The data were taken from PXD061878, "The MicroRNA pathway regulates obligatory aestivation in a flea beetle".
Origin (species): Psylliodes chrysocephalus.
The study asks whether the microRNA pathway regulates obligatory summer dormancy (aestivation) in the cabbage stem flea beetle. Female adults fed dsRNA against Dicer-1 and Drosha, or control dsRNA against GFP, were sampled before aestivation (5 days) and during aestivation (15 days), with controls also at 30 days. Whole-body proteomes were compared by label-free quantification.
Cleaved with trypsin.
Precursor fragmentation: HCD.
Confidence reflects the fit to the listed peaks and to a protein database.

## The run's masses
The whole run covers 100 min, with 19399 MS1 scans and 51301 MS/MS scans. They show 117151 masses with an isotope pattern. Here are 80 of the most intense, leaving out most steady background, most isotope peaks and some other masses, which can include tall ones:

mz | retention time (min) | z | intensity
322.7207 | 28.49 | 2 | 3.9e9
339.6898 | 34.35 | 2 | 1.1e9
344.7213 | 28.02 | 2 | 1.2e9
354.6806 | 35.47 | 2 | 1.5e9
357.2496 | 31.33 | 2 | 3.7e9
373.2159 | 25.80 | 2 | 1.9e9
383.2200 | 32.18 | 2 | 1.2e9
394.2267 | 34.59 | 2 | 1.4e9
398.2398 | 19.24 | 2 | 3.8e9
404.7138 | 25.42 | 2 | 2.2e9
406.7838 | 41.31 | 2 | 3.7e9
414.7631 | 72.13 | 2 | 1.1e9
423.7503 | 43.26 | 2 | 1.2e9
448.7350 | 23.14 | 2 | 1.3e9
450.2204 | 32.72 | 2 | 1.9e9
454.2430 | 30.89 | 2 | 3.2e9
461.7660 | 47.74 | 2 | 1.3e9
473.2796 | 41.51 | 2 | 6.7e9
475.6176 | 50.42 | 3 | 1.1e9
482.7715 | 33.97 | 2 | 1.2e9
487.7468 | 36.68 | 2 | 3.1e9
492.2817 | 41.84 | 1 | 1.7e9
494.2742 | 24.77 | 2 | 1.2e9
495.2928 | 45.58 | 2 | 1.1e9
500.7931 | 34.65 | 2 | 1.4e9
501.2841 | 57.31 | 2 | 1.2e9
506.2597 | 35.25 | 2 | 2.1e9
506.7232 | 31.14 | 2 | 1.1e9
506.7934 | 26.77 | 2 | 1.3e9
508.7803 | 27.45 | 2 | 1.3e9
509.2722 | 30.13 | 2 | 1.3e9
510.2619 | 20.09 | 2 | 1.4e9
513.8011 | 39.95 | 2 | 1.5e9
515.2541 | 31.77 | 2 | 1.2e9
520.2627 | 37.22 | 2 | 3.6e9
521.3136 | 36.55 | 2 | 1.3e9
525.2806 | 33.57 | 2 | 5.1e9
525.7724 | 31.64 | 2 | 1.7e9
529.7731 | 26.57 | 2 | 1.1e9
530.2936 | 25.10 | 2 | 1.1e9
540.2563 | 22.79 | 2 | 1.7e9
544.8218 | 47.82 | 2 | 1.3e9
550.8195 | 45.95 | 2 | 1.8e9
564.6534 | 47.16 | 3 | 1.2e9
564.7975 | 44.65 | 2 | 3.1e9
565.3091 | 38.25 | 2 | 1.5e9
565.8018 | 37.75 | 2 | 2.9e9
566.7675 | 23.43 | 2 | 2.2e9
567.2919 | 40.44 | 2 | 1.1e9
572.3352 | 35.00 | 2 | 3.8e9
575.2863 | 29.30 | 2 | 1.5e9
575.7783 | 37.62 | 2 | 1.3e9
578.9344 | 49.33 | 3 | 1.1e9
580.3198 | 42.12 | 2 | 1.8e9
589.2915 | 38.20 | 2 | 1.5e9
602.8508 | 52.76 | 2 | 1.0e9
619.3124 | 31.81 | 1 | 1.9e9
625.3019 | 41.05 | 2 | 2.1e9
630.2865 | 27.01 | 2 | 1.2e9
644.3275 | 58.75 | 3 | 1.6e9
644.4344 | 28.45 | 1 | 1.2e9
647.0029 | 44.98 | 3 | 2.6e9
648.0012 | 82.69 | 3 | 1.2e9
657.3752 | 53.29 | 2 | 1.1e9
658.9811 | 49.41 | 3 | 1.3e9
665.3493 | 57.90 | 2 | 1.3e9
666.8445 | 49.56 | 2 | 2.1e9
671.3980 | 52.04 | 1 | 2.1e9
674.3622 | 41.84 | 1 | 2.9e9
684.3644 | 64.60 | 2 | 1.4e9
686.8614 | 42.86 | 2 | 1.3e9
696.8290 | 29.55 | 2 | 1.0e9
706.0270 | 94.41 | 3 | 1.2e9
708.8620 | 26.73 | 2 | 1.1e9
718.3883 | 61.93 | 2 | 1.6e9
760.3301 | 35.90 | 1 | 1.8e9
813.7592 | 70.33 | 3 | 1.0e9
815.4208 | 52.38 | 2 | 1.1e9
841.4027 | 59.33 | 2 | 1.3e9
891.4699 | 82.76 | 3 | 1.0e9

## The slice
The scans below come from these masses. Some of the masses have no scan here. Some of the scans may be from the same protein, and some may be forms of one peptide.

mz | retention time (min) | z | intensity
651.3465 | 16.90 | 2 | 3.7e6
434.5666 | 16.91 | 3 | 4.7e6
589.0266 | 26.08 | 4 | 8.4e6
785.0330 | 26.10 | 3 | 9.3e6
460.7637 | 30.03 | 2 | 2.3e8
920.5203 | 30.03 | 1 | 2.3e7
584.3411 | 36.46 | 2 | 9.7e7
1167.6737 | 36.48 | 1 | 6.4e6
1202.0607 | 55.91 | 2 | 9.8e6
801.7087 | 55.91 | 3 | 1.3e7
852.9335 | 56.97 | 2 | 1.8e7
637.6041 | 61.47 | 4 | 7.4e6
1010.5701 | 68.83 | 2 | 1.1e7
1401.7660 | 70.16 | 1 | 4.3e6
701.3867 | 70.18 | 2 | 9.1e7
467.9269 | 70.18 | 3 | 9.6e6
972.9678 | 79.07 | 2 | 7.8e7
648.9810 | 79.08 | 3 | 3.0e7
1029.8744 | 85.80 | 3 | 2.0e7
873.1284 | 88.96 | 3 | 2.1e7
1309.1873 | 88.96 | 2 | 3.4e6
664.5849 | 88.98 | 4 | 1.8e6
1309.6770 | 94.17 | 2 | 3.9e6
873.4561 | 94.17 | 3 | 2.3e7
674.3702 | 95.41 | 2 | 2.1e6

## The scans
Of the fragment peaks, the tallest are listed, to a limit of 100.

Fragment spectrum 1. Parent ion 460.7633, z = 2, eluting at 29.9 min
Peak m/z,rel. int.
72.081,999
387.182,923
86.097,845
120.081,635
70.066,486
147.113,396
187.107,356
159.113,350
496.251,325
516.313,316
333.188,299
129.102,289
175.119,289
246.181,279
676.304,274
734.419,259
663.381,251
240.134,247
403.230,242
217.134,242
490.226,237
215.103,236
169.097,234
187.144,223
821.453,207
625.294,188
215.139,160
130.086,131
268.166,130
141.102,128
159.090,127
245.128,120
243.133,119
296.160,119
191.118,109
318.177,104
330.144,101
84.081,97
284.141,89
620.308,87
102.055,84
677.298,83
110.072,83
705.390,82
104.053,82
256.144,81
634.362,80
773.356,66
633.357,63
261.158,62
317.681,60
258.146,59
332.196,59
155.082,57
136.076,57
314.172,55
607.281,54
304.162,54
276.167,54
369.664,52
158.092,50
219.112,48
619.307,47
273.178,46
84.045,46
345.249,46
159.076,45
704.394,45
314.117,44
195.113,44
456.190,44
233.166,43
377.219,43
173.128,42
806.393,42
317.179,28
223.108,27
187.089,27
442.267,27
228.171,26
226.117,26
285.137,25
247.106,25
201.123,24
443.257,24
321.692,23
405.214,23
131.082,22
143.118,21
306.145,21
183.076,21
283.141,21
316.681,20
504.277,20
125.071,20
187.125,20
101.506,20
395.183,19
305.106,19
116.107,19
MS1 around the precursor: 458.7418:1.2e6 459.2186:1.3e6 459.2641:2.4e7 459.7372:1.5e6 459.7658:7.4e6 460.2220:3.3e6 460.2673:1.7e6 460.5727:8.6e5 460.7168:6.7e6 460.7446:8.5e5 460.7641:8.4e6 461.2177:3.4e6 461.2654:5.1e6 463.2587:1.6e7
What each peak is: imm(V) 72.081, imm(E-18) 84.045, imm(L/I) 86.097, imm(E) 102.055, imm(F) 120.081, y(1)-17 158.092, a(2) 159.113, b(2)-18 169.097, y(1) 175.119, b(2) 187.107, b(3)-18 240.134, b(3) 258.146, y(2) 304.162, SAF internal 306.145, y(5)^2 332.196, a(4) 377.219, y(3) 403.230, b(4) 405.214, y(4) 516.313, y(5) 663.381, y(6) 734.419, y(7) 821.453
Possible identities:
1. VSAFIVER (very strong)

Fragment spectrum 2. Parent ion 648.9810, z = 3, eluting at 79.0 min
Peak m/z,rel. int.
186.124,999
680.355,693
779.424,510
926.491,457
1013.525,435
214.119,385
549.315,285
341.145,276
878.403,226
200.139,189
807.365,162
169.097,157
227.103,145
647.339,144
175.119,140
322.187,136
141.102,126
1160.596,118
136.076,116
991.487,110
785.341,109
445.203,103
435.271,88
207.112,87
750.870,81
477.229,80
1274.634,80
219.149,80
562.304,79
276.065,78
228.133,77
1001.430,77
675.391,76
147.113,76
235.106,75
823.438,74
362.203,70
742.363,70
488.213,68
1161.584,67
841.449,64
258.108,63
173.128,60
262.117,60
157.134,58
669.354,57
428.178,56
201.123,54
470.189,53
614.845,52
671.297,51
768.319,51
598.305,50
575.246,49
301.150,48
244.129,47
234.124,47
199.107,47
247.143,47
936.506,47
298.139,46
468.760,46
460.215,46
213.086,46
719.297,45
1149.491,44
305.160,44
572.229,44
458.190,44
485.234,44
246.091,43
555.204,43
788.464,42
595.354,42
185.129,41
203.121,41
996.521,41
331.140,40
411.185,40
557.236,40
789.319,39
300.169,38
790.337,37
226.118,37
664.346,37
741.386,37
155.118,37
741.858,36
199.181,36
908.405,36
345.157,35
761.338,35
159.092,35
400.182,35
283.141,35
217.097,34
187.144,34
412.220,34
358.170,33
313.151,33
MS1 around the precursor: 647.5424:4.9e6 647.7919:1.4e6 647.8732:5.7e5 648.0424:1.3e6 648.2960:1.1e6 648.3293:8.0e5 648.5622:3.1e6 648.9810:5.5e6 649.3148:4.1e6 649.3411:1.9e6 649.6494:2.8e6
What each peak is: y(1) 175.119, a(2) 186.124, PE-28 internal 199.107, FS-28 internal 207.112, b(2) 214.119, FS-18 internal 217.097, FV-28 internal 219.149, VSG-18 internal 226.118, PE internal 227.103, NF-28 internal 234.124, FS internal 235.106, VSG internal 244.129, MN internal 246.091, FV internal 247.143, NF internal 262.117, b(3)-18 283.141, b(3) 301.150, y(2)-17 305.160, y(2) 322.187, b(4)-17 341.145, VMN internal 345.157, b(4) 358.170, b(5)-17 428.178, y(3) 435.271, b(5) 445.203, PENF internal 488.213, y(4) 549.315, PENFS internal 575.246, b(7) 671.297, y(5) 680.355, y(12)-18^2 741.858, y(12)-17^2 742.363, y(12)^2 750.870, b(8)-17 768.319, y(6) 779.424, b(8) 785.341, y(7) 926.491, b(10)-18 1001.430, y(8) 1013.525, b(11)-17 1149.491, y(9) 1160.596, y(10) 1274.634
Possible identities:
1. NVSGSPENFSFVMNIFR (very strong)
Probable second peptide in the scan: NIQEIAATLLAC(+57.02)GIDSQK, charge 3, m/z 649.01; its peaks: y(1) 147.113, b(2) 228.133, y(3) 362.203, y(4) 477.229, b(4) 485.234, y(6) 647.339, b(6) 669.354, y(7) 807.365, y(8) 878.403, y(9) 991.487

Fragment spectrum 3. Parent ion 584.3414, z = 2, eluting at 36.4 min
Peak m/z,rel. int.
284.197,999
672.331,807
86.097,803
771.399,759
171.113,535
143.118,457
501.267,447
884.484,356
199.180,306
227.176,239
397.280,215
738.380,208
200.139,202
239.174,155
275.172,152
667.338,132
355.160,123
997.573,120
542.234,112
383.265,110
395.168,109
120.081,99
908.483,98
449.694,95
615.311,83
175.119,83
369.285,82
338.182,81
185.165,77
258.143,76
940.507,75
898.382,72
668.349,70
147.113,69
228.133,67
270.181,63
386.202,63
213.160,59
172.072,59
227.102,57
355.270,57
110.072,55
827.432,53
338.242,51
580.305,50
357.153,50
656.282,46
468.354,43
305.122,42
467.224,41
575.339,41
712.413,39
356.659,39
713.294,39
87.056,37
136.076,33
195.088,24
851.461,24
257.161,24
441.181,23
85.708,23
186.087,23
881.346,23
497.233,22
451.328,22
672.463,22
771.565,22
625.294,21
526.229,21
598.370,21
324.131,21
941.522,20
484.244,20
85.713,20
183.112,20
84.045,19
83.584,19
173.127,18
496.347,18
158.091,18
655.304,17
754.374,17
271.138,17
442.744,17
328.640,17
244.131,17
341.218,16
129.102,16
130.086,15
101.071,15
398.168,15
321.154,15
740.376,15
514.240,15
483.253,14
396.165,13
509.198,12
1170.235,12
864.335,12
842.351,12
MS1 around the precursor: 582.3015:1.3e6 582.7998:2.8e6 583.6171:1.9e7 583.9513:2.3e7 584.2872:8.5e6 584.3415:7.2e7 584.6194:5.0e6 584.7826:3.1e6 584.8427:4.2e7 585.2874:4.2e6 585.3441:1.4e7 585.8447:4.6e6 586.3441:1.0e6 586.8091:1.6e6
What each peak is: imm(E-18) 84.045, imm(L/I) 86.097, imm(N) 87.056, imm(Q) 101.071, y(1)-18 129.102, y(1)-17 130.086, a(2) 143.118, y(1) 147.113, b(2) 171.113, GN internal 172.072, LV-28 internal 185.165, IL-28 internal 199.180, LV internal 213.160, PE internal 227.102, IL internal 227.176, y(2)-18 257.161, y(2)-17 258.143, LVG internal 270.181, VGN internal 271.138, y(2) 275.172, b(3) 284.197, PEQ internal 355.160, a(4) 369.285, LLVG internal 383.265, y(7)^2 386.202, b(4) 397.280, GNPE internal 398.168, y(8)^2 442.744, a(5) 468.354, y(4)-18 483.253, y(4)-17 484.244, b(5) 496.347, y(4) 501.267, precursor-18^2 575.339, y(5) 615.311, y(6)-17 655.304, y(6) 672.331, y(7)-17 754.374, y(7) 771.399, y(8) 884.484, y(9) 997.573
Possible identities:
1. GILLVGNPEQK (very strong)
Probable second peptide in the scan: HGEAFNGQGLASLEYR, charge 3, m/z 583.62; its peaks: y(1) 175.119, b(2) 195.088, b(3) 324.131, y(2) 338.182, b(4) 395.168, y(3) 467.224, b(5) 542.234, y(4) 580.305, b(6) 656.282, y(5) 667.338, y(6) 738.380, y(7) 851.461, b(9) 898.382, y(8) 908.483

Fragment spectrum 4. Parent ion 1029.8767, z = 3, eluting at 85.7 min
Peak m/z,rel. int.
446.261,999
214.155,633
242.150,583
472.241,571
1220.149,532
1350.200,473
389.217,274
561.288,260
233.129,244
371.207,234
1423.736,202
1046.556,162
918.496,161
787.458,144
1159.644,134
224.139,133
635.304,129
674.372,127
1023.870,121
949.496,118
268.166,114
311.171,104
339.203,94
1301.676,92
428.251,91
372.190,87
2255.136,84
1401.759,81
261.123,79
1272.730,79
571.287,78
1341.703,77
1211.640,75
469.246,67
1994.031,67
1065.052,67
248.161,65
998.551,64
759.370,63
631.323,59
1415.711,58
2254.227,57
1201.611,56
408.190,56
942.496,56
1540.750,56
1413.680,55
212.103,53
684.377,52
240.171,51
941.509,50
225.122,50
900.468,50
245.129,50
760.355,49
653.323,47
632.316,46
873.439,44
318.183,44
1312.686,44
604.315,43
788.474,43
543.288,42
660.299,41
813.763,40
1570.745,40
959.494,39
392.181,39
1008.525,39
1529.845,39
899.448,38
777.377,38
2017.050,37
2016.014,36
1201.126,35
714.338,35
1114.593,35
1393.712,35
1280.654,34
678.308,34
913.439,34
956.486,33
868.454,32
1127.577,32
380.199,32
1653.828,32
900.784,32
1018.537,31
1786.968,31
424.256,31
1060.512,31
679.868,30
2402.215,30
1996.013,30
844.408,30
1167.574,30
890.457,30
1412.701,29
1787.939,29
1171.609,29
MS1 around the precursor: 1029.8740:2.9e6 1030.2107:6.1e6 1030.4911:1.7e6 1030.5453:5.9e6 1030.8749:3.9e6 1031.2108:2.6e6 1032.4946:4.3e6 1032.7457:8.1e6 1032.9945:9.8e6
What each peak is: PN internal 212.103, a(2) 214.155, b(2)-18 224.139, b(2)-17 225.122, PY-28 internal 233.129, b(2) 242.150, FP internal 245.129, y(2) 248.161, PY internal 261.123, PNV internal 311.171, b(3)-18 371.207, b(3)-17 372.190, b(3) 389.217, FPY internal 408.190, PNVL internal 424.256, y(4)-18 428.251, y(4) 446.261, b(4)-17 469.246, y(5)-18 543.288, y(5) 561.288, PYPNV internal 571.287, b(5)-18 631.323, b(5)-17 632.316, PNVLND internal 653.323, y(6) 674.372, y(7) 787.458, b(15)-18^2 899.448, y(8)-18 900.468, y(8) 918.496, y(16)-18^2 942.496, y(24)^3 949.496, b(16)-17^2 956.486, b(8) 959.494, y(17)^2 1008.525, precursor-18^3 1023.870, y(9) 1046.556, y(18)^2 1065.052, y(19)^2 1114.593, y(10) 1159.644, y(20)^2 1171.609, y(21)-17^2 1211.640, y(21)^2 1220.149, y(11) 1272.730, b(11) 1301.676, b(22)-18^2 1312.686, y(23)-17^2 1341.703, y(23)^2 1350.200, y(12) 1401.759, b(12)-18 1412.701, b(12)-17 1413.680, y(24)^2 1423.736, y(13) 1529.845, b(13)-18 1540.750, y(15) 1786.968, y(17) 2016.014
Possible identities:
1. QIFPYPNVLNDEQKELLQMLIDPTTK (very strong)

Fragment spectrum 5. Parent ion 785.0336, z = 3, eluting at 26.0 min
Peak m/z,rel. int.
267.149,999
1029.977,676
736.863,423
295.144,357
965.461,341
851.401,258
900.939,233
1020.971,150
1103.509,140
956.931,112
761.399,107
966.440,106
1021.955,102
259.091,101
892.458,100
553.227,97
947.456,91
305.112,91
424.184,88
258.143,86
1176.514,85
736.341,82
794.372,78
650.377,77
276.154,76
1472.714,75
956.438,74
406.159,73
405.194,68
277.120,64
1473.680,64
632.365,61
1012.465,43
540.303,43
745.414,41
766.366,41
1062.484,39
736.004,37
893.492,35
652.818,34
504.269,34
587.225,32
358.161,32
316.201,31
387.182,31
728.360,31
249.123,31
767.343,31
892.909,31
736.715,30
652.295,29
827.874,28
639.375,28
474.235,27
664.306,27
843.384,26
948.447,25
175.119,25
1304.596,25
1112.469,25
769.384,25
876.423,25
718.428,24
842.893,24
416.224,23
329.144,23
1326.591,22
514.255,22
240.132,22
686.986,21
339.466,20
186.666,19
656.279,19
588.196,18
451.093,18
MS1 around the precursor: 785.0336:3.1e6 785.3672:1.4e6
What each peak is: FE-28 internal 249.123, y(2)-18 258.143, EE internal 259.091, a(2) 267.149, y(2) 276.154, FE internal 277.120, b(2) 295.144, VND internal 329.144, EEV internal 358.161, y(3)-18 387.182, y(3) 405.194, FEE internal 406.159, b(3) 424.184, y(8)^2 474.235, y(4) 504.269, b(4) 553.227, y(5) 632.365, b(5) 652.295, y(11)^2 652.818, y(18)^3 686.986, y(13)-17^2 728.360, y(19)^3 736.004, y(19)^3 13C 736.341, y(13)^2 736.863, y(6) 761.399, y(14)^2 794.372, y(15)-17^2 842.893, y(15)^2 851.401, y(7) 876.423, y(16)^2 900.939, y(8) 947.456, y(17)-18^2 956.438, y(17)-17^2 956.931, y(17)^2 965.461, b(17)-17^2 966.440, y(18)-18^2 1020.971, y(18)^2 1029.977, y(9) 1062.484, y(19)^2 1103.509, y(13) 1472.714
Possible identities:
1. FFEEVNDPAKNDADEKVEEK (very strong)

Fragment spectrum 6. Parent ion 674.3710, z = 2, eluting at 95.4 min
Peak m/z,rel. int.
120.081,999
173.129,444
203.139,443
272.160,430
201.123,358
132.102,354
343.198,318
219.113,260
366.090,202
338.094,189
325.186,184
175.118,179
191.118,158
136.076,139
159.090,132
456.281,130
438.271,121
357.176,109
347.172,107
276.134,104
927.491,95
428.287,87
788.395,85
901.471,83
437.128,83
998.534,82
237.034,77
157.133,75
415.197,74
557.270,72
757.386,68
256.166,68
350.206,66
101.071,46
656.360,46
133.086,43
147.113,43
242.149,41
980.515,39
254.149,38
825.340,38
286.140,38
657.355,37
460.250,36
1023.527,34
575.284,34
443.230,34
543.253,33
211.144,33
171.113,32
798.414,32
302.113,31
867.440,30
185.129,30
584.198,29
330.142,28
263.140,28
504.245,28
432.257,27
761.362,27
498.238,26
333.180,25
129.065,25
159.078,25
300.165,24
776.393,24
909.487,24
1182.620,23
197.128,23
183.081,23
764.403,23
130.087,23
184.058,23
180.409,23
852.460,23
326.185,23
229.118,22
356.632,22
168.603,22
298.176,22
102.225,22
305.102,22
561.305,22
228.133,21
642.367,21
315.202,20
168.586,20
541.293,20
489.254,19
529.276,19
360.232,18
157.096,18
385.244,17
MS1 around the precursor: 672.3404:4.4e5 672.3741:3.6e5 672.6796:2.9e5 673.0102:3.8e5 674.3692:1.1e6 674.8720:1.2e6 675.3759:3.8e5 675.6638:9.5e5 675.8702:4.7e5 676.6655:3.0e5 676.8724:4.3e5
What each peak is: GA-28 internal 101.071, imm(F) 120.081, GA internal 129.065, y(1) 132.102, imm(W) 159.090, LG internal 171.113, a(2) 173.129, y(2)-18 185.129, AF-28 internal 191.118, b(2) 201.123, y(2) 203.139, AF internal 219.113, DL internal 229.118, LGA internal 242.149, b(3)-18 254.149, LAA internal 256.166, b(3) 272.160, GAF internal 276.134, DLG internal 286.140, WD internal 302.113, a(4) 315.202, b(4)-18 325.186, b(4) 343.198, GAFA internal 347.172, y(3) 350.206, DLGA internal 357.176, LWD internal 415.197, a(5) 428.287, b(5)-18 438.271, b(5) 456.281, b(6) 642.367, b(7) 757.386, b(8)-18 852.460, b(9)-18 909.487, b(9) 927.491, b(10)-18 980.515, b(10) 998.534
Possible identities:
1. SLAALWDLGAFAL (very strong)

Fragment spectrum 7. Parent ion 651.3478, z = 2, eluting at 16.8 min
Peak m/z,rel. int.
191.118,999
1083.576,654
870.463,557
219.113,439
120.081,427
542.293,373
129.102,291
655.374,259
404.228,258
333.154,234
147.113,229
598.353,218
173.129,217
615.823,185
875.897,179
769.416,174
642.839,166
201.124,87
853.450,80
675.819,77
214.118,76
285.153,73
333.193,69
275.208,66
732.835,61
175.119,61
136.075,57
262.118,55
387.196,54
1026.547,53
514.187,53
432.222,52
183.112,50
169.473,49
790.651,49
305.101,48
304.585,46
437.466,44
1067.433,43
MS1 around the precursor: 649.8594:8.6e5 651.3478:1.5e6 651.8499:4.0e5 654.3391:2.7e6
What each peak is: imm(F) 120.081, y(1)-18 129.102, y(1) 147.113, VT-28 internal 173.129, VT-18 internal 183.112, a(2) 191.118, VT internal 201.124, GGV internal 214.118, b(2) 219.113, FGG internal 262.118, y(2) 275.208, b(4) 333.154, a(5) 404.228, b(5) 432.222, y(11)^2 542.293, y(5) 598.353, y(12)^2 615.823, precursor-17^2 642.839, y(6) 655.374, y(7) 769.416, y(8) 870.463, y(10) 1026.547, y(11) 1083.576
Possible identities:
1. AFGGVTNGPPEKK (very strong)

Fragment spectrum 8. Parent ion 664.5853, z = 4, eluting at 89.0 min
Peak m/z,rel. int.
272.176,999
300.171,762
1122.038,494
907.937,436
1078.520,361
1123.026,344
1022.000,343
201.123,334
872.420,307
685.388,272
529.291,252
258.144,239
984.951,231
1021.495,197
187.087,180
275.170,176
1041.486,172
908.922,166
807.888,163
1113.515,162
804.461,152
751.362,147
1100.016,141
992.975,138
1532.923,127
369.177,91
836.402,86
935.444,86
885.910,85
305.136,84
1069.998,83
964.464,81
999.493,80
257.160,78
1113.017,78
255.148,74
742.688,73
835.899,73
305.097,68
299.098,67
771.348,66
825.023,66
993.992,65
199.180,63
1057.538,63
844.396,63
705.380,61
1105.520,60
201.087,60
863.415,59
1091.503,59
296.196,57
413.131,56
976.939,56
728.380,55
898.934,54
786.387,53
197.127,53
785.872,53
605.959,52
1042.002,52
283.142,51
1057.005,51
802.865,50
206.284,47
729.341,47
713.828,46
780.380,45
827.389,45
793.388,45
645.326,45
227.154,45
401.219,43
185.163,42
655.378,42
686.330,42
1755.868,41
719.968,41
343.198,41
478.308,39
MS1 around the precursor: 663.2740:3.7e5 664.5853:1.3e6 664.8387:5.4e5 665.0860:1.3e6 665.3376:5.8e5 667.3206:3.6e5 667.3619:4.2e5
What each peak is: nothing assigned
Possible identities: unidentified

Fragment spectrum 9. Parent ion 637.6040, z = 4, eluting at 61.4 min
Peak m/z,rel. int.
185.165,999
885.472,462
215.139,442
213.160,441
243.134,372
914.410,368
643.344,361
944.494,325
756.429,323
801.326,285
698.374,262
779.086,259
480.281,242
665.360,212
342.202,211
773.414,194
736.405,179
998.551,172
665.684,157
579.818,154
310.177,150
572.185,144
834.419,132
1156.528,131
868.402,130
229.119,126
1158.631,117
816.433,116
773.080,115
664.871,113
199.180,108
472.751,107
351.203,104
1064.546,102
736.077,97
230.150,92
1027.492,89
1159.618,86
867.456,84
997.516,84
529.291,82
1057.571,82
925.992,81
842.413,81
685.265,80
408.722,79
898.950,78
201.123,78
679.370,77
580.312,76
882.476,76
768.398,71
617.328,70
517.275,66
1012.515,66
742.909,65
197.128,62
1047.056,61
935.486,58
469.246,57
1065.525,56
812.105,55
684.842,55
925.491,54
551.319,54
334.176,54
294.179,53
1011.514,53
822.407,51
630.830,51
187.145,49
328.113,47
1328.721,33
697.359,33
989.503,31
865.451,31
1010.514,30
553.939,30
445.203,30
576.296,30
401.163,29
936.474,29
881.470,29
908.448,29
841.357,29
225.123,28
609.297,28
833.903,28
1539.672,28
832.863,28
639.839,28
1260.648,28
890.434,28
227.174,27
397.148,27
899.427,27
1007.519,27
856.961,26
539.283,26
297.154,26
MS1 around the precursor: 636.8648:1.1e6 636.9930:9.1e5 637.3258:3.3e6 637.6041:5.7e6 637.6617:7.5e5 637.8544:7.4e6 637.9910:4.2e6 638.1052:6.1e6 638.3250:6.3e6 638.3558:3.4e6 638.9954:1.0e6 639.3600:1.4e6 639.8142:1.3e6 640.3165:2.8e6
What each peak is: a(2) 185.165, IT-28 internal 187.145, IT-18 internal 197.128, SI internal 201.123, b(2) 213.160, IT internal 215.139, EI-18 internal 225.123, VE internal 229.119, EI internal 243.134, y(2) 294.179, y(3)-17 334.176, b(3) 342.202, y(3) 351.203, GSHD internal 397.148, y(7)^2 408.722, y(9)^2 472.751, y(10)^2 529.291, y(5) 551.319, y(11)^2 579.818, y(18)^3 617.328, y(13)^2 664.871, y(20)^3 665.360, y(6) 679.370, y(21)^3 698.374, y(22)^3 736.077, y(22)^3 13C 736.405, y(15)^2 742.909, y(23)^3 779.086, y(24)^3 812.105, y(7) 816.433, y(17)^2 856.961, y(18)^2 925.491, b(19)-18^2 925.992, y(9) 944.494, y(20)^2 997.516, y(21)^2 1047.056, y(10) 1057.571, y(11) 1158.631, y(23)-17^2 1159.618, y(13) 1328.721
Possible identities:
1. LVEIVGSHDLGVGITLGAHQSIGFK (very strong)
Probable second peptide in the scan: TKPDDEDLLEIYGLYK, charge 3, m/z 637.99; its peaks: b(2) 230.150, y(2) 310.177, y(4) 480.281, y(5) 643.344, y(6) 756.429, b(7) 801.326, y(7) 885.472, b(8) 914.410, y(8) 998.551, b(9) 1027.492, b(10) 1156.528

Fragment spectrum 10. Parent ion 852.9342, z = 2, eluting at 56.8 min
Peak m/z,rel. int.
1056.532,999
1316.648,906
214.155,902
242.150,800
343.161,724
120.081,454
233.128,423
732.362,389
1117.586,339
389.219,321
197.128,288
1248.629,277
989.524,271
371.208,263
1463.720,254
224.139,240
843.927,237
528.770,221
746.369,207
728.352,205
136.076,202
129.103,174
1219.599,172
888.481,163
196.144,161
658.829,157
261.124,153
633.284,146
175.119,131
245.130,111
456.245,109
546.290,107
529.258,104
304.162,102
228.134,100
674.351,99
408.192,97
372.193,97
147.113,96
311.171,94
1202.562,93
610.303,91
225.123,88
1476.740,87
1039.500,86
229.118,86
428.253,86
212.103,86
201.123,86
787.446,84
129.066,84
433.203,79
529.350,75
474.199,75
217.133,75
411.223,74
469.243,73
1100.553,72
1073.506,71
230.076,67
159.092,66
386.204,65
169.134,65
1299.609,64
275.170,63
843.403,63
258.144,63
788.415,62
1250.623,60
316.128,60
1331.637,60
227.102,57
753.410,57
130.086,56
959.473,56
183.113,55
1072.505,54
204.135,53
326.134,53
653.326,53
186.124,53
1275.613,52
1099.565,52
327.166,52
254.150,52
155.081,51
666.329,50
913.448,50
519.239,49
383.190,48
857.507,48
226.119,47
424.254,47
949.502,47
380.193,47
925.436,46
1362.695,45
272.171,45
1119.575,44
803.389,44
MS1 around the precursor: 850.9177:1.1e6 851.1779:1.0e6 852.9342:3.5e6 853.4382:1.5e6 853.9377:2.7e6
Relative to scan 4, this peptide measures about 1382.75 Da lighter. The peaks in common include that scan's b(2) and b(3). Shifted by that mass, divided by the ion's charge: scan 4's y(21)^2 to 528.770 (y(9)^2 here), y(23)^2 to 658.829 (y(11)^2 here), y(24)^2 to 732.362 (y(12)^2 here).
What each peak is: imm(F) 120.081, y(1)-18 129.103, y(1)-17 130.086, imm(Y) 136.076, y(1) 147.113, PN internal 212.103, a(2) 214.155, FP-28 internal 217.133, b(2)-18 224.139, b(2)-17 225.123, LN internal 228.134, ND internal 230.076, PY-28 internal 233.128, b(2) 242.150, FP internal 245.130, y(2)-17 258.144, PY internal 261.124, y(2) 275.170, PNV internal 311.171, LND internal 343.161, b(3)-18 371.208, b(3)-17 372.193, y(3)-18 386.204, b(3) 389.219, FPY internal 408.192, PNVL internal 424.254, b(4)-17 469.243, y(4) 519.239, y(9)^2 528.770, y(10)^2 610.303, y(5) 633.284, PNVLND internal 653.326, y(11)^2 658.829, y(6)-18 728.352, y(12)^2 732.362, y(6) 746.369, b(7)-17 843.403, precursor-18^2 843.927, y(8) 959.473, y(9)-17 1039.500, y(9) 1056.532, y(10)-17 1202.562, y(10) 1219.599, y(11)-17 1299.609, y(11) 1316.648, y(12) 1463.720
Possible identities:
1. QIFPYPNVLNDEQK (very strong)

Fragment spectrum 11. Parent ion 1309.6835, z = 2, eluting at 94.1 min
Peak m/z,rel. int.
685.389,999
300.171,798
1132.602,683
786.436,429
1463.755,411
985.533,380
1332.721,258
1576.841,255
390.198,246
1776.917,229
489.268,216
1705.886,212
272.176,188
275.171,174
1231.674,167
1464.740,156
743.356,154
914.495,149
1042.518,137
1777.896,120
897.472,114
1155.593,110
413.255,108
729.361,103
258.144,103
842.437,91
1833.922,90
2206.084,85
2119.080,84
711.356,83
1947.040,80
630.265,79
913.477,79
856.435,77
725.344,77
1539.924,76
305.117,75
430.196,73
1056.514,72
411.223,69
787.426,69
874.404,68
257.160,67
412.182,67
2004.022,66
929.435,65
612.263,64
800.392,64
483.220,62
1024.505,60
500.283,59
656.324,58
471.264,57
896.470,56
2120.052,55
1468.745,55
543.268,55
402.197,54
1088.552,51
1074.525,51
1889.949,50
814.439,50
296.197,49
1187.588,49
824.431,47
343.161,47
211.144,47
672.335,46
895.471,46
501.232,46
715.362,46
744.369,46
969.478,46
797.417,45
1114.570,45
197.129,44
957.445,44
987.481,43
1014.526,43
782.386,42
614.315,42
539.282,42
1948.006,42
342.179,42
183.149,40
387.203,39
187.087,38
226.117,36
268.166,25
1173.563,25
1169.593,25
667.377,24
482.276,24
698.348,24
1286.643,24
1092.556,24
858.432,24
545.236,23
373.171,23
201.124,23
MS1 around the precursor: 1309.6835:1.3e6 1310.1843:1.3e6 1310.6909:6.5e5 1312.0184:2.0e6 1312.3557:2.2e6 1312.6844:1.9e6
What each peak is: PV internal 197.129, IS internal 201.124, y(2)-18 257.160, y(2)-17 258.144, a(2) 272.176, y(2) 275.171, PVV internal 296.197, b(2) 300.171, VDQ internal 343.161, y(3)-17 373.171, WIS internal 387.203, y(3) 390.198, PVVD internal 411.223, b(3) 413.255, b(4)-18 482.276, y(4) 489.268, b(4) 500.283, PVVDQ internal 539.282, y(6)-18 667.377, b(6) 672.335, y(6) 685.389, b(7) 729.361, y(7) 786.436, b(8)-18 824.431, b(8) 842.437, b(9)-18 895.471, y(8)-17 897.472, b(9) 913.477, y(8) 914.495, y(9) 985.533, a(10) 1014.526, b(10)-18 1024.505, b(10) 1042.518, y(10) 1132.602, b(11) 1155.593, y(11) 1231.674, b(12) 1286.643, y(12) 1332.721, y(13) 1463.755, b(14)-18 1468.745, y(14) 1576.841, y(15) 1705.886, y(16) 1776.917, y(18) 1947.040, y(20) 2119.080, y(21) 2206.084
Possible identities:
1. IWISN(+0.98)GGLAEIMTVFAQTPVVDQK (very strong)

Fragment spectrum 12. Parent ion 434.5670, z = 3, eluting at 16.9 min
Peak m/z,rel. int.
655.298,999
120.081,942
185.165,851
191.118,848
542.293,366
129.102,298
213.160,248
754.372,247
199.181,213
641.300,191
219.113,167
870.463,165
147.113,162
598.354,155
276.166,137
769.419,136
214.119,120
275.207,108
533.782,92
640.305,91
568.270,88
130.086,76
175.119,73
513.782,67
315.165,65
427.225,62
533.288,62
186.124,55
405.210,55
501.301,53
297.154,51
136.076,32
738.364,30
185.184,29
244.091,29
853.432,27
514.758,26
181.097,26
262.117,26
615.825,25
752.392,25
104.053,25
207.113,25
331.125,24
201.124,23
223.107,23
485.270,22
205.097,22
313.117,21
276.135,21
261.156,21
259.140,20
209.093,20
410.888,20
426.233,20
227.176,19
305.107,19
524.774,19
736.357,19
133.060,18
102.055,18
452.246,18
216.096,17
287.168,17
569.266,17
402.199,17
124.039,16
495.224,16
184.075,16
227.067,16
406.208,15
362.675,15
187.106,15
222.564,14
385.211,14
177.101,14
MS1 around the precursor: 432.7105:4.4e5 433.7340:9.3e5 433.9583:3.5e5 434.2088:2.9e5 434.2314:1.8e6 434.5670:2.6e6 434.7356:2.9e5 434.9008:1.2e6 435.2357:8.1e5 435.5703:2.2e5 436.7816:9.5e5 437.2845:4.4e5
Same neutral mass as scan 7, at another charge and at about the same time. Shared peaks include scan 7's b(2), y(1), y(2), y(5), y(7), y(8), y(11)^2 and y(12)^2.
What each peak is: imm(E) 102.055, imm(F) 120.081, y(1)-18 129.102, y(1)-17 130.086, y(1) 147.113, FG-28 internal 177.101, a(2) 191.118, VT internal 201.124, FG internal 205.097, GGV internal 214.119, TN internal 216.096, b(2) 219.113, FGG internal 262.117, y(2) 275.207, b(3) 276.135, VTN-18 internal 297.154, VTN internal 315.165, y(7)^2 385.211, y(12)^3 410.888, y(8)-17^2 427.225, PPEK internal 452.246, y(9)^2 485.270, y(4) 501.301, y(10)^2 513.782, y(11)-18^2 533.288, y(11)-17^2 533.782, y(11)^2 542.293, y(5) 598.354, y(12)^2 615.825, y(7)-17 752.392, y(7) 769.419, y(8)-17 853.432, y(8) 870.463
Possible identities:
1. AFGGVTNGPPEKK (very strong)

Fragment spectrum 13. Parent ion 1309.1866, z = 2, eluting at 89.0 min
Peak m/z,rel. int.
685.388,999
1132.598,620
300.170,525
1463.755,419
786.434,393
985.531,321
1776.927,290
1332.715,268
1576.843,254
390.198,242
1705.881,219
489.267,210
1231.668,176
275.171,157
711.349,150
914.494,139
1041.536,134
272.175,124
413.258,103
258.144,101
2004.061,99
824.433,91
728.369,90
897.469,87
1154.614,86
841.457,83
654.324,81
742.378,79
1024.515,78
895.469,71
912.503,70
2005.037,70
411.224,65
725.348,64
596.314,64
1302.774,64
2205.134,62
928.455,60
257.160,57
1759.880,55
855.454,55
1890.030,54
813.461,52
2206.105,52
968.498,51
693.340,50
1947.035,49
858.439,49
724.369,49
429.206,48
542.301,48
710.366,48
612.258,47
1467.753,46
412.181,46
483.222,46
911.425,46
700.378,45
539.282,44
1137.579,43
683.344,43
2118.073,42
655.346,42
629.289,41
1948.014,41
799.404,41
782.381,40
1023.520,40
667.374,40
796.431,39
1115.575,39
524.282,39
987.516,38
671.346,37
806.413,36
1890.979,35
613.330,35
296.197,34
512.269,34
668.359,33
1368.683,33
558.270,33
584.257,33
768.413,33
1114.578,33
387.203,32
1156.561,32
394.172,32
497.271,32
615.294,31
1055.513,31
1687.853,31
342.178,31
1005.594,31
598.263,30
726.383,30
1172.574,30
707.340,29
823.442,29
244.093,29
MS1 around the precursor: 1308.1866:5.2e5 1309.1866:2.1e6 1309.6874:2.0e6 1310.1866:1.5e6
Relative to scan 11, this peptide measures about 0.99 Da lighter. Shared peaks include scan 11's y(10), y(11), y(12), y(13), y(14), y(15), y(16) and y(18). Moved by the same mass: scan 11's b(6) to 671.346, b(7) to 728.369, b(8) to 841.457, b(10) to 1041.536, b(11) to 1154.614.
What each peak is: DQ internal 244.093, y(2)-18 257.160, y(2)-17 258.144, a(2) 272.175, y(2) 275.171, PVV internal 296.197, b(2) 300.170, NGGL internal 342.178, WIS internal 387.203, y(3) 390.198, PVVD internal 411.224, b(3) 413.258, y(4) 489.267, PVVDQ internal 539.282, b(5)-18 596.314, b(6)-17 654.324, y(6)-18 667.374, y(6)-17 668.359, b(6) 671.346, y(6) 685.388, a(7) 700.378, b(7)-18 710.366, b(7)-17 711.349, b(7) 728.369, y(7) 786.434, a(8) 813.461, b(8)-18 823.442, b(8)-17 824.433, b(8) 841.457, b(9)-17 895.469, y(8)-17 897.469, y(8) 914.494, y(9)-17 968.498, y(9) 985.531, b(10)-18 1023.520, b(10)-17 1024.515, b(10) 1041.536, y(10)-17 1115.575, y(10) 1132.598, b(11) 1154.614, y(11) 1231.668, y(12) 1332.715, y(13) 1463.755, y(14) 1576.843, y(15) 1705.881, y(16)-17 1759.880, y(16) 1776.927, y(18) 1947.035, y(19) 2004.061, y(20) 2118.073, y(21) 2205.134
Possible identities:
1. IWISNGGLAEIMTVFAQTPVVDQK (very strong)

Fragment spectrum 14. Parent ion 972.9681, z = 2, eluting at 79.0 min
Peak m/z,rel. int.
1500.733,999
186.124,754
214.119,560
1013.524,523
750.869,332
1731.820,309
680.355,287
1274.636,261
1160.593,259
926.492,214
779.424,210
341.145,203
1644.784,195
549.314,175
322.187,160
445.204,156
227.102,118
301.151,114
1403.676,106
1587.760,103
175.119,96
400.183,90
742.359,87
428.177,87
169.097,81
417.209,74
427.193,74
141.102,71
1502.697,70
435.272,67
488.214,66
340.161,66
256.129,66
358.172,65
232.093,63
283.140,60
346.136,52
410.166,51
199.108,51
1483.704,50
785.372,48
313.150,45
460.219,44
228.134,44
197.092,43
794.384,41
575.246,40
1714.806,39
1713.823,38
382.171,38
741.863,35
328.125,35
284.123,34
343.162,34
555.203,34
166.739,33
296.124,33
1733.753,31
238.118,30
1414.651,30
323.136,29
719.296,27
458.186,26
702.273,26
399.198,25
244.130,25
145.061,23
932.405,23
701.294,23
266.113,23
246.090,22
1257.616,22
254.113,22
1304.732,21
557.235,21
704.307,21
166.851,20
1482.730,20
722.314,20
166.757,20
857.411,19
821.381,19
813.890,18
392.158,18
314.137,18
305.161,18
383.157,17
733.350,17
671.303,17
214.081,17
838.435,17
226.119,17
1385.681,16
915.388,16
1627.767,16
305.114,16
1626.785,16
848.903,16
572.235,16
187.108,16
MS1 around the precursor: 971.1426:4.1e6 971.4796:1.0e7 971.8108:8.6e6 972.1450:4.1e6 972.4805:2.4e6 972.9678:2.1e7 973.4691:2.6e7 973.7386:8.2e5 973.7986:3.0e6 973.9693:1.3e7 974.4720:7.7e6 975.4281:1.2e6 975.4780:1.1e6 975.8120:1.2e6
The same neutral mass as scan 2, in a different charge state and at about the same time. Recurring here: that scan's y(4), y(5), y(6), y(7), y(8), y(9), y(10) and y(12)^2.
What each peak is: SG internal 145.061, VS-18 internal 169.097, y(1) 175.119, a(2) 186.124, VS internal 187.108, b(2)-17 197.092, PE-28 internal 199.108, SGS-18 internal 214.081, b(2) 214.119, VSG-18 internal 226.119, PE internal 227.102, NI internal 228.134, SGS internal 232.093, VSG internal 244.130, MN internal 246.090, b(3)-18 283.140, b(3)-17 284.123, SPE-18 internal 296.124, b(3) 301.151, y(2)-17 305.161, SPE internal 314.137, y(2) 322.187, b(4)-18 340.161, b(4)-17 341.145, b(4) 358.172, a(5) 417.209, b(5)-18 427.193, b(5)-17 428.177, y(3) 435.272, b(5) 445.204, PENF internal 488.214, y(4) 549.314, PENFS internal 575.246, b(7) 671.303, y(5) 680.355, PENFSF internal 722.314, y(12)-18^2 741.863, y(12)-17^2 742.359, y(12)^2 750.869, y(6) 779.424, y(13)^2 794.384, y(14)-18^2 813.890, y(15)-18^2 857.411, b(9)-17 915.388, y(7) 926.492, b(9) 932.405, y(8) 1013.524, y(9) 1160.593, y(10)-17 1257.616, y(10) 1274.636, y(11) 1403.676, y(12)-18 1482.730, y(12)-17 1483.704, y(12) 1500.733, y(13) 1587.760, y(14)-18 1626.785, y(14)-17 1627.767, y(14) 1644.784, y(15) 1731.820
Possible identities:
1. NVSGSPENFSFVMNIFR (very strong)

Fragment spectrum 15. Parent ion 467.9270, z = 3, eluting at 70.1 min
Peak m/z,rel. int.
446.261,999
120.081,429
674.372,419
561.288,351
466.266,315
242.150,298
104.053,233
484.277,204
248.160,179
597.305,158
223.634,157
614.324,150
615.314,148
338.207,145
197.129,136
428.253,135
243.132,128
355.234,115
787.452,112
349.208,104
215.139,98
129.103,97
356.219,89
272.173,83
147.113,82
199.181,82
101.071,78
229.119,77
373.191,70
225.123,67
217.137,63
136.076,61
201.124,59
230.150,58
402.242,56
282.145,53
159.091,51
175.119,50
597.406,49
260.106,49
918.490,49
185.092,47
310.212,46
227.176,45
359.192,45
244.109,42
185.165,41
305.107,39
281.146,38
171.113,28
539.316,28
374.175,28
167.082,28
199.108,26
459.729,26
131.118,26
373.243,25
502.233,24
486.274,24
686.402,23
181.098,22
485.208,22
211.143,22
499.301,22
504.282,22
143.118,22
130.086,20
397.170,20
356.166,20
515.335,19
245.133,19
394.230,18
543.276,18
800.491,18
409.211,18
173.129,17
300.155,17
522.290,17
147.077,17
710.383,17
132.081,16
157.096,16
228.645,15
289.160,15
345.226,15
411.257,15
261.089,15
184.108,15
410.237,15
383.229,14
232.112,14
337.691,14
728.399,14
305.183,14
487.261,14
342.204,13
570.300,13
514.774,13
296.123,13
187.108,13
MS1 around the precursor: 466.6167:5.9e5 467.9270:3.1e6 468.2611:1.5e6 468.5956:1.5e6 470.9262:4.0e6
Relative to scan 4, the neutral mass is about 1685.85 Da lighter. Recurring here: scan 4's y(2), y(4), y(5), y(6), y(7) and y(8).
What each peak is: imm(Q) 101.071, imm(M) 104.053, y(1)-18 129.103, y(1)-17 130.086, y(1) 147.113, PT-28 internal 171.113, PT-18 internal 181.098, PT internal 199.108, LL-28 internal 199.181, ID-28 internal 201.124, a(2) 215.139, ML-28 internal 217.137, y(4)^2 223.634, b(2)-18 225.123, LL internal 227.176, ID internal 229.119, y(2)-18 230.150, QM-28 internal 232.112, LQ internal 242.150, b(2) 243.132, ML internal 245.133, y(2) 248.160, QM internal 260.106, y(5)^2 281.146, PTT-18 internal 282.145, PTT internal 300.155, y(6)^2 337.691, b(3)-18 338.207, LID internal 342.204, y(3) 349.208, LLQ internal 355.234, b(3) 356.219, LQM internal 373.191, y(7)^2 394.230, y(4)-18 428.253, y(4) 446.261, b(4)-18 466.266, b(4) 484.277, LLQM internal 486.274, y(9)-18^2 514.774, y(5)-18 543.276, y(5) 561.288, b(5)-18 597.305, b(5) 615.314, y(6) 674.372, b(6)-18 710.383, b(6) 728.399, y(7) 787.452, y(8) 918.490
Possible identities:
1. ELLQMLIDPTTK (very strong)

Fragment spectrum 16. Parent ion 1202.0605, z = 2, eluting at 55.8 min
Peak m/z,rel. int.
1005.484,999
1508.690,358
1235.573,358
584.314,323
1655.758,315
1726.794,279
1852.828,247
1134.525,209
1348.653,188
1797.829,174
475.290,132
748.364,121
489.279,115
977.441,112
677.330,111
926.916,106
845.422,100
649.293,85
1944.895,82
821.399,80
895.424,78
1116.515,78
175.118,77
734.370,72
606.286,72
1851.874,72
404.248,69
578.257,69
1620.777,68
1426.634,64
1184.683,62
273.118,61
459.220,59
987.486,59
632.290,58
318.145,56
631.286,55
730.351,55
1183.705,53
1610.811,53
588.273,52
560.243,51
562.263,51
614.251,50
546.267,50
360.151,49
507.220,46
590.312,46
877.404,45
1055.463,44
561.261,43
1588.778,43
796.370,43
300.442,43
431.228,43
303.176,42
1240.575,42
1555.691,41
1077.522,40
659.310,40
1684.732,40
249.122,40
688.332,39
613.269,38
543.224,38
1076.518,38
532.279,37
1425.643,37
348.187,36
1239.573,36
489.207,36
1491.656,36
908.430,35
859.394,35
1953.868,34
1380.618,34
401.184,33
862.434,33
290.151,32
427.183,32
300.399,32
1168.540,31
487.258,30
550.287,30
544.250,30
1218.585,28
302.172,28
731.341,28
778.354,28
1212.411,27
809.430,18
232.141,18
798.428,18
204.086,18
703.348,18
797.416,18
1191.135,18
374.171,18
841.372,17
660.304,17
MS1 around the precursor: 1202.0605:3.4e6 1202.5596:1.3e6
What each peak is: SGQ internal 273.118, FAA internal 290.151, SSGQ internal 360.151, y(4) 404.248, b(5) 459.220, y(5) 475.290, b(6)-18 588.273, y(6) 590.312, b(6) 606.286, b(7)-18 659.310, b(7)-17 660.304, b(7) 677.330, b(8)-18 730.351, b(8)-17 731.341, y(8) 734.370, b(8) 748.364, y(9) 821.399, b(9) 895.424, y(10) 908.430, y(11)-18 987.486, y(11) 1005.484, b(10) 1055.463, y(12)-18 1116.515, y(12) 1134.525, b(11) 1168.540, y(13) 1235.573, y(14) 1348.653, b(13)-18 1380.618, y(15)-17 1491.656, y(15) 1508.690, y(16) 1655.758, b(17) 1726.794, y(18) 1797.829, y(19) 1944.895
Possible identities:
1. VSSGQFAAFC(+57.02)LTEPSSGSDAGSIK (very strong)

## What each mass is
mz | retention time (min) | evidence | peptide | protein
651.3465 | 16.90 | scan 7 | AFGGVTNGPPEKK | Very long-chain specific acyl-CoA dehydrogenase, mitochondrial (A0A9P0CMP5)
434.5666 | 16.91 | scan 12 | AFGGVTNGPPEKK | Very long-chain specific acyl-CoA dehydrogenase, mitochondrial (A0A9P0CMP5)
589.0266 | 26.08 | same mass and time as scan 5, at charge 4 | FFEEVNDPAKNDADEKVEEK | Very long-chain specific acyl-CoA dehydrogenase, mitochondrial (A0A9P0CMP5)
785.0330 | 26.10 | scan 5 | FFEEVNDPAKNDADEKVEEK | Very long-chain specific acyl-CoA dehydrogenase, mitochondrial (A0A9P0CMP5)
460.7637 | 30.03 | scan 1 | VSAFIVER | Very long-chain specific acyl-CoA dehydrogenase, mitochondrial (A0A9P0CMP5)
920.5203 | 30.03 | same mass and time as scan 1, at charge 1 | VSAFIVER | Very long-chain specific acyl-CoA dehydrogenase, mitochondrial (A0A9P0CMP5)
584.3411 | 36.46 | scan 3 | GILLVGNPEQK | Very long-chain specific acyl-CoA dehydrogenase, mitochondrial (A0A9P0CMP5)
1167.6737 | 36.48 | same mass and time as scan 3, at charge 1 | GILLVGNPEQK | Very long-chain specific acyl-CoA dehydrogenase, mitochondrial (A0A9P0CMP5)
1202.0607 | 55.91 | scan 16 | VSSGQFAAFC(+57.02)LTEPSSGSDAGSIK | Very long-chain specific acyl-CoA dehydrogenase, mitochondrial (A0A9P0CMP5)
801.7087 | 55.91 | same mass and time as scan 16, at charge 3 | VSSGQFAAFC(+57.02)LTEPSSGSDAGSIK | Very long-chain specific acyl-CoA dehydrogenase, mitochondrial (A0A9P0CMP5)
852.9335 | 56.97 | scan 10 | QIFPYPNVLNDEQK | Very long-chain specific acyl-CoA dehydrogenase, mitochondrial (A0A9P0CMP5)
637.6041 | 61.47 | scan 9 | LVEIVGSHDLGVGITLGAHQSIGFK | Very long-chain specific acyl-CoA dehydrogenase, mitochondrial (A0A9P0CMP5)
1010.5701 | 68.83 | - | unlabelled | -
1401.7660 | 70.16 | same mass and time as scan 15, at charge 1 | ELLQMLIDPTTK | Very long-chain specific acyl-CoA dehydrogenase, mitochondrial (A0A9P0CMP5)
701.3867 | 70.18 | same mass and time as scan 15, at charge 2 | ELLQMLIDPTTK | Very long-chain specific acyl-CoA dehydrogenase, mitochondrial (A0A9P0CMP5)
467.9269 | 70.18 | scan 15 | ELLQMLIDPTTK | Very long-chain specific acyl-CoA dehydrogenase, mitochondrial (A0A9P0CMP5)
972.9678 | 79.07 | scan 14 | NVSGSPENFSFVMNIFR | Very long-chain specific acyl-CoA dehydrogenase, mitochondrial (A0A9P0CMP5)
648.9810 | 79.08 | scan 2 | NVSGSPENFSFVMNIFR | Very long-chain specific acyl-CoA dehydrogenase, mitochondrial (A0A9P0CMP5)
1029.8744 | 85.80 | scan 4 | QIFPYPNVLNDEQKELLQMLIDPTTK | Very long-chain specific acyl-CoA dehydrogenase, mitochondrial (A0A9P0CMP5)
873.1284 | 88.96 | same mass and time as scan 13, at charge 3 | IWISNGGLAEIMTVFAQTPVVDQK | Very long-chain specific acyl-CoA dehydrogenase, mitochondrial (A0A9P0CMP5)
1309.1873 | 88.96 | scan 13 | IWISNGGLAEIMTVFAQTPVVDQK | Very long-chain specific acyl-CoA dehydrogenase, mitochondrial (A0A9P0CMP5)
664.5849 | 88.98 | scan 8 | unlabelled | -
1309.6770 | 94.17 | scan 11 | IWISN(+0.98)GGLAEIMTVFAQTPVVDQK | Very long-chain specific acyl-CoA dehydrogenase, mitochondrial (A0A9P0CMP5)
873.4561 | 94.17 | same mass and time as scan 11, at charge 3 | IWISN(+0.98)GGLAEIMTVFAQTPVVDQK | Very long-chain specific acyl-CoA dehydrogenase, mitochondrial (A0A9P0CMP5)
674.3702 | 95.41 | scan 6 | SLAALWDLGAFAL | Very long-chain specific acyl-CoA dehydrogenase, mitochondrial (A0A9P0CMP5)

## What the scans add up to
- Scans 1, 2, 3, 4, 5, 6, 7, 9, 10, 11, 12, 13, 14, 15 and 16: 12 peptides of Very long-chain specific acyl-CoA dehydrogenase, mitochondrial (PSYICH_LOCUS4411, A0A9P0CMP5). These scans cover residues 40-56, 63-121, 140-175, 182-205, 224-247 and 255-275 of its 630 residues.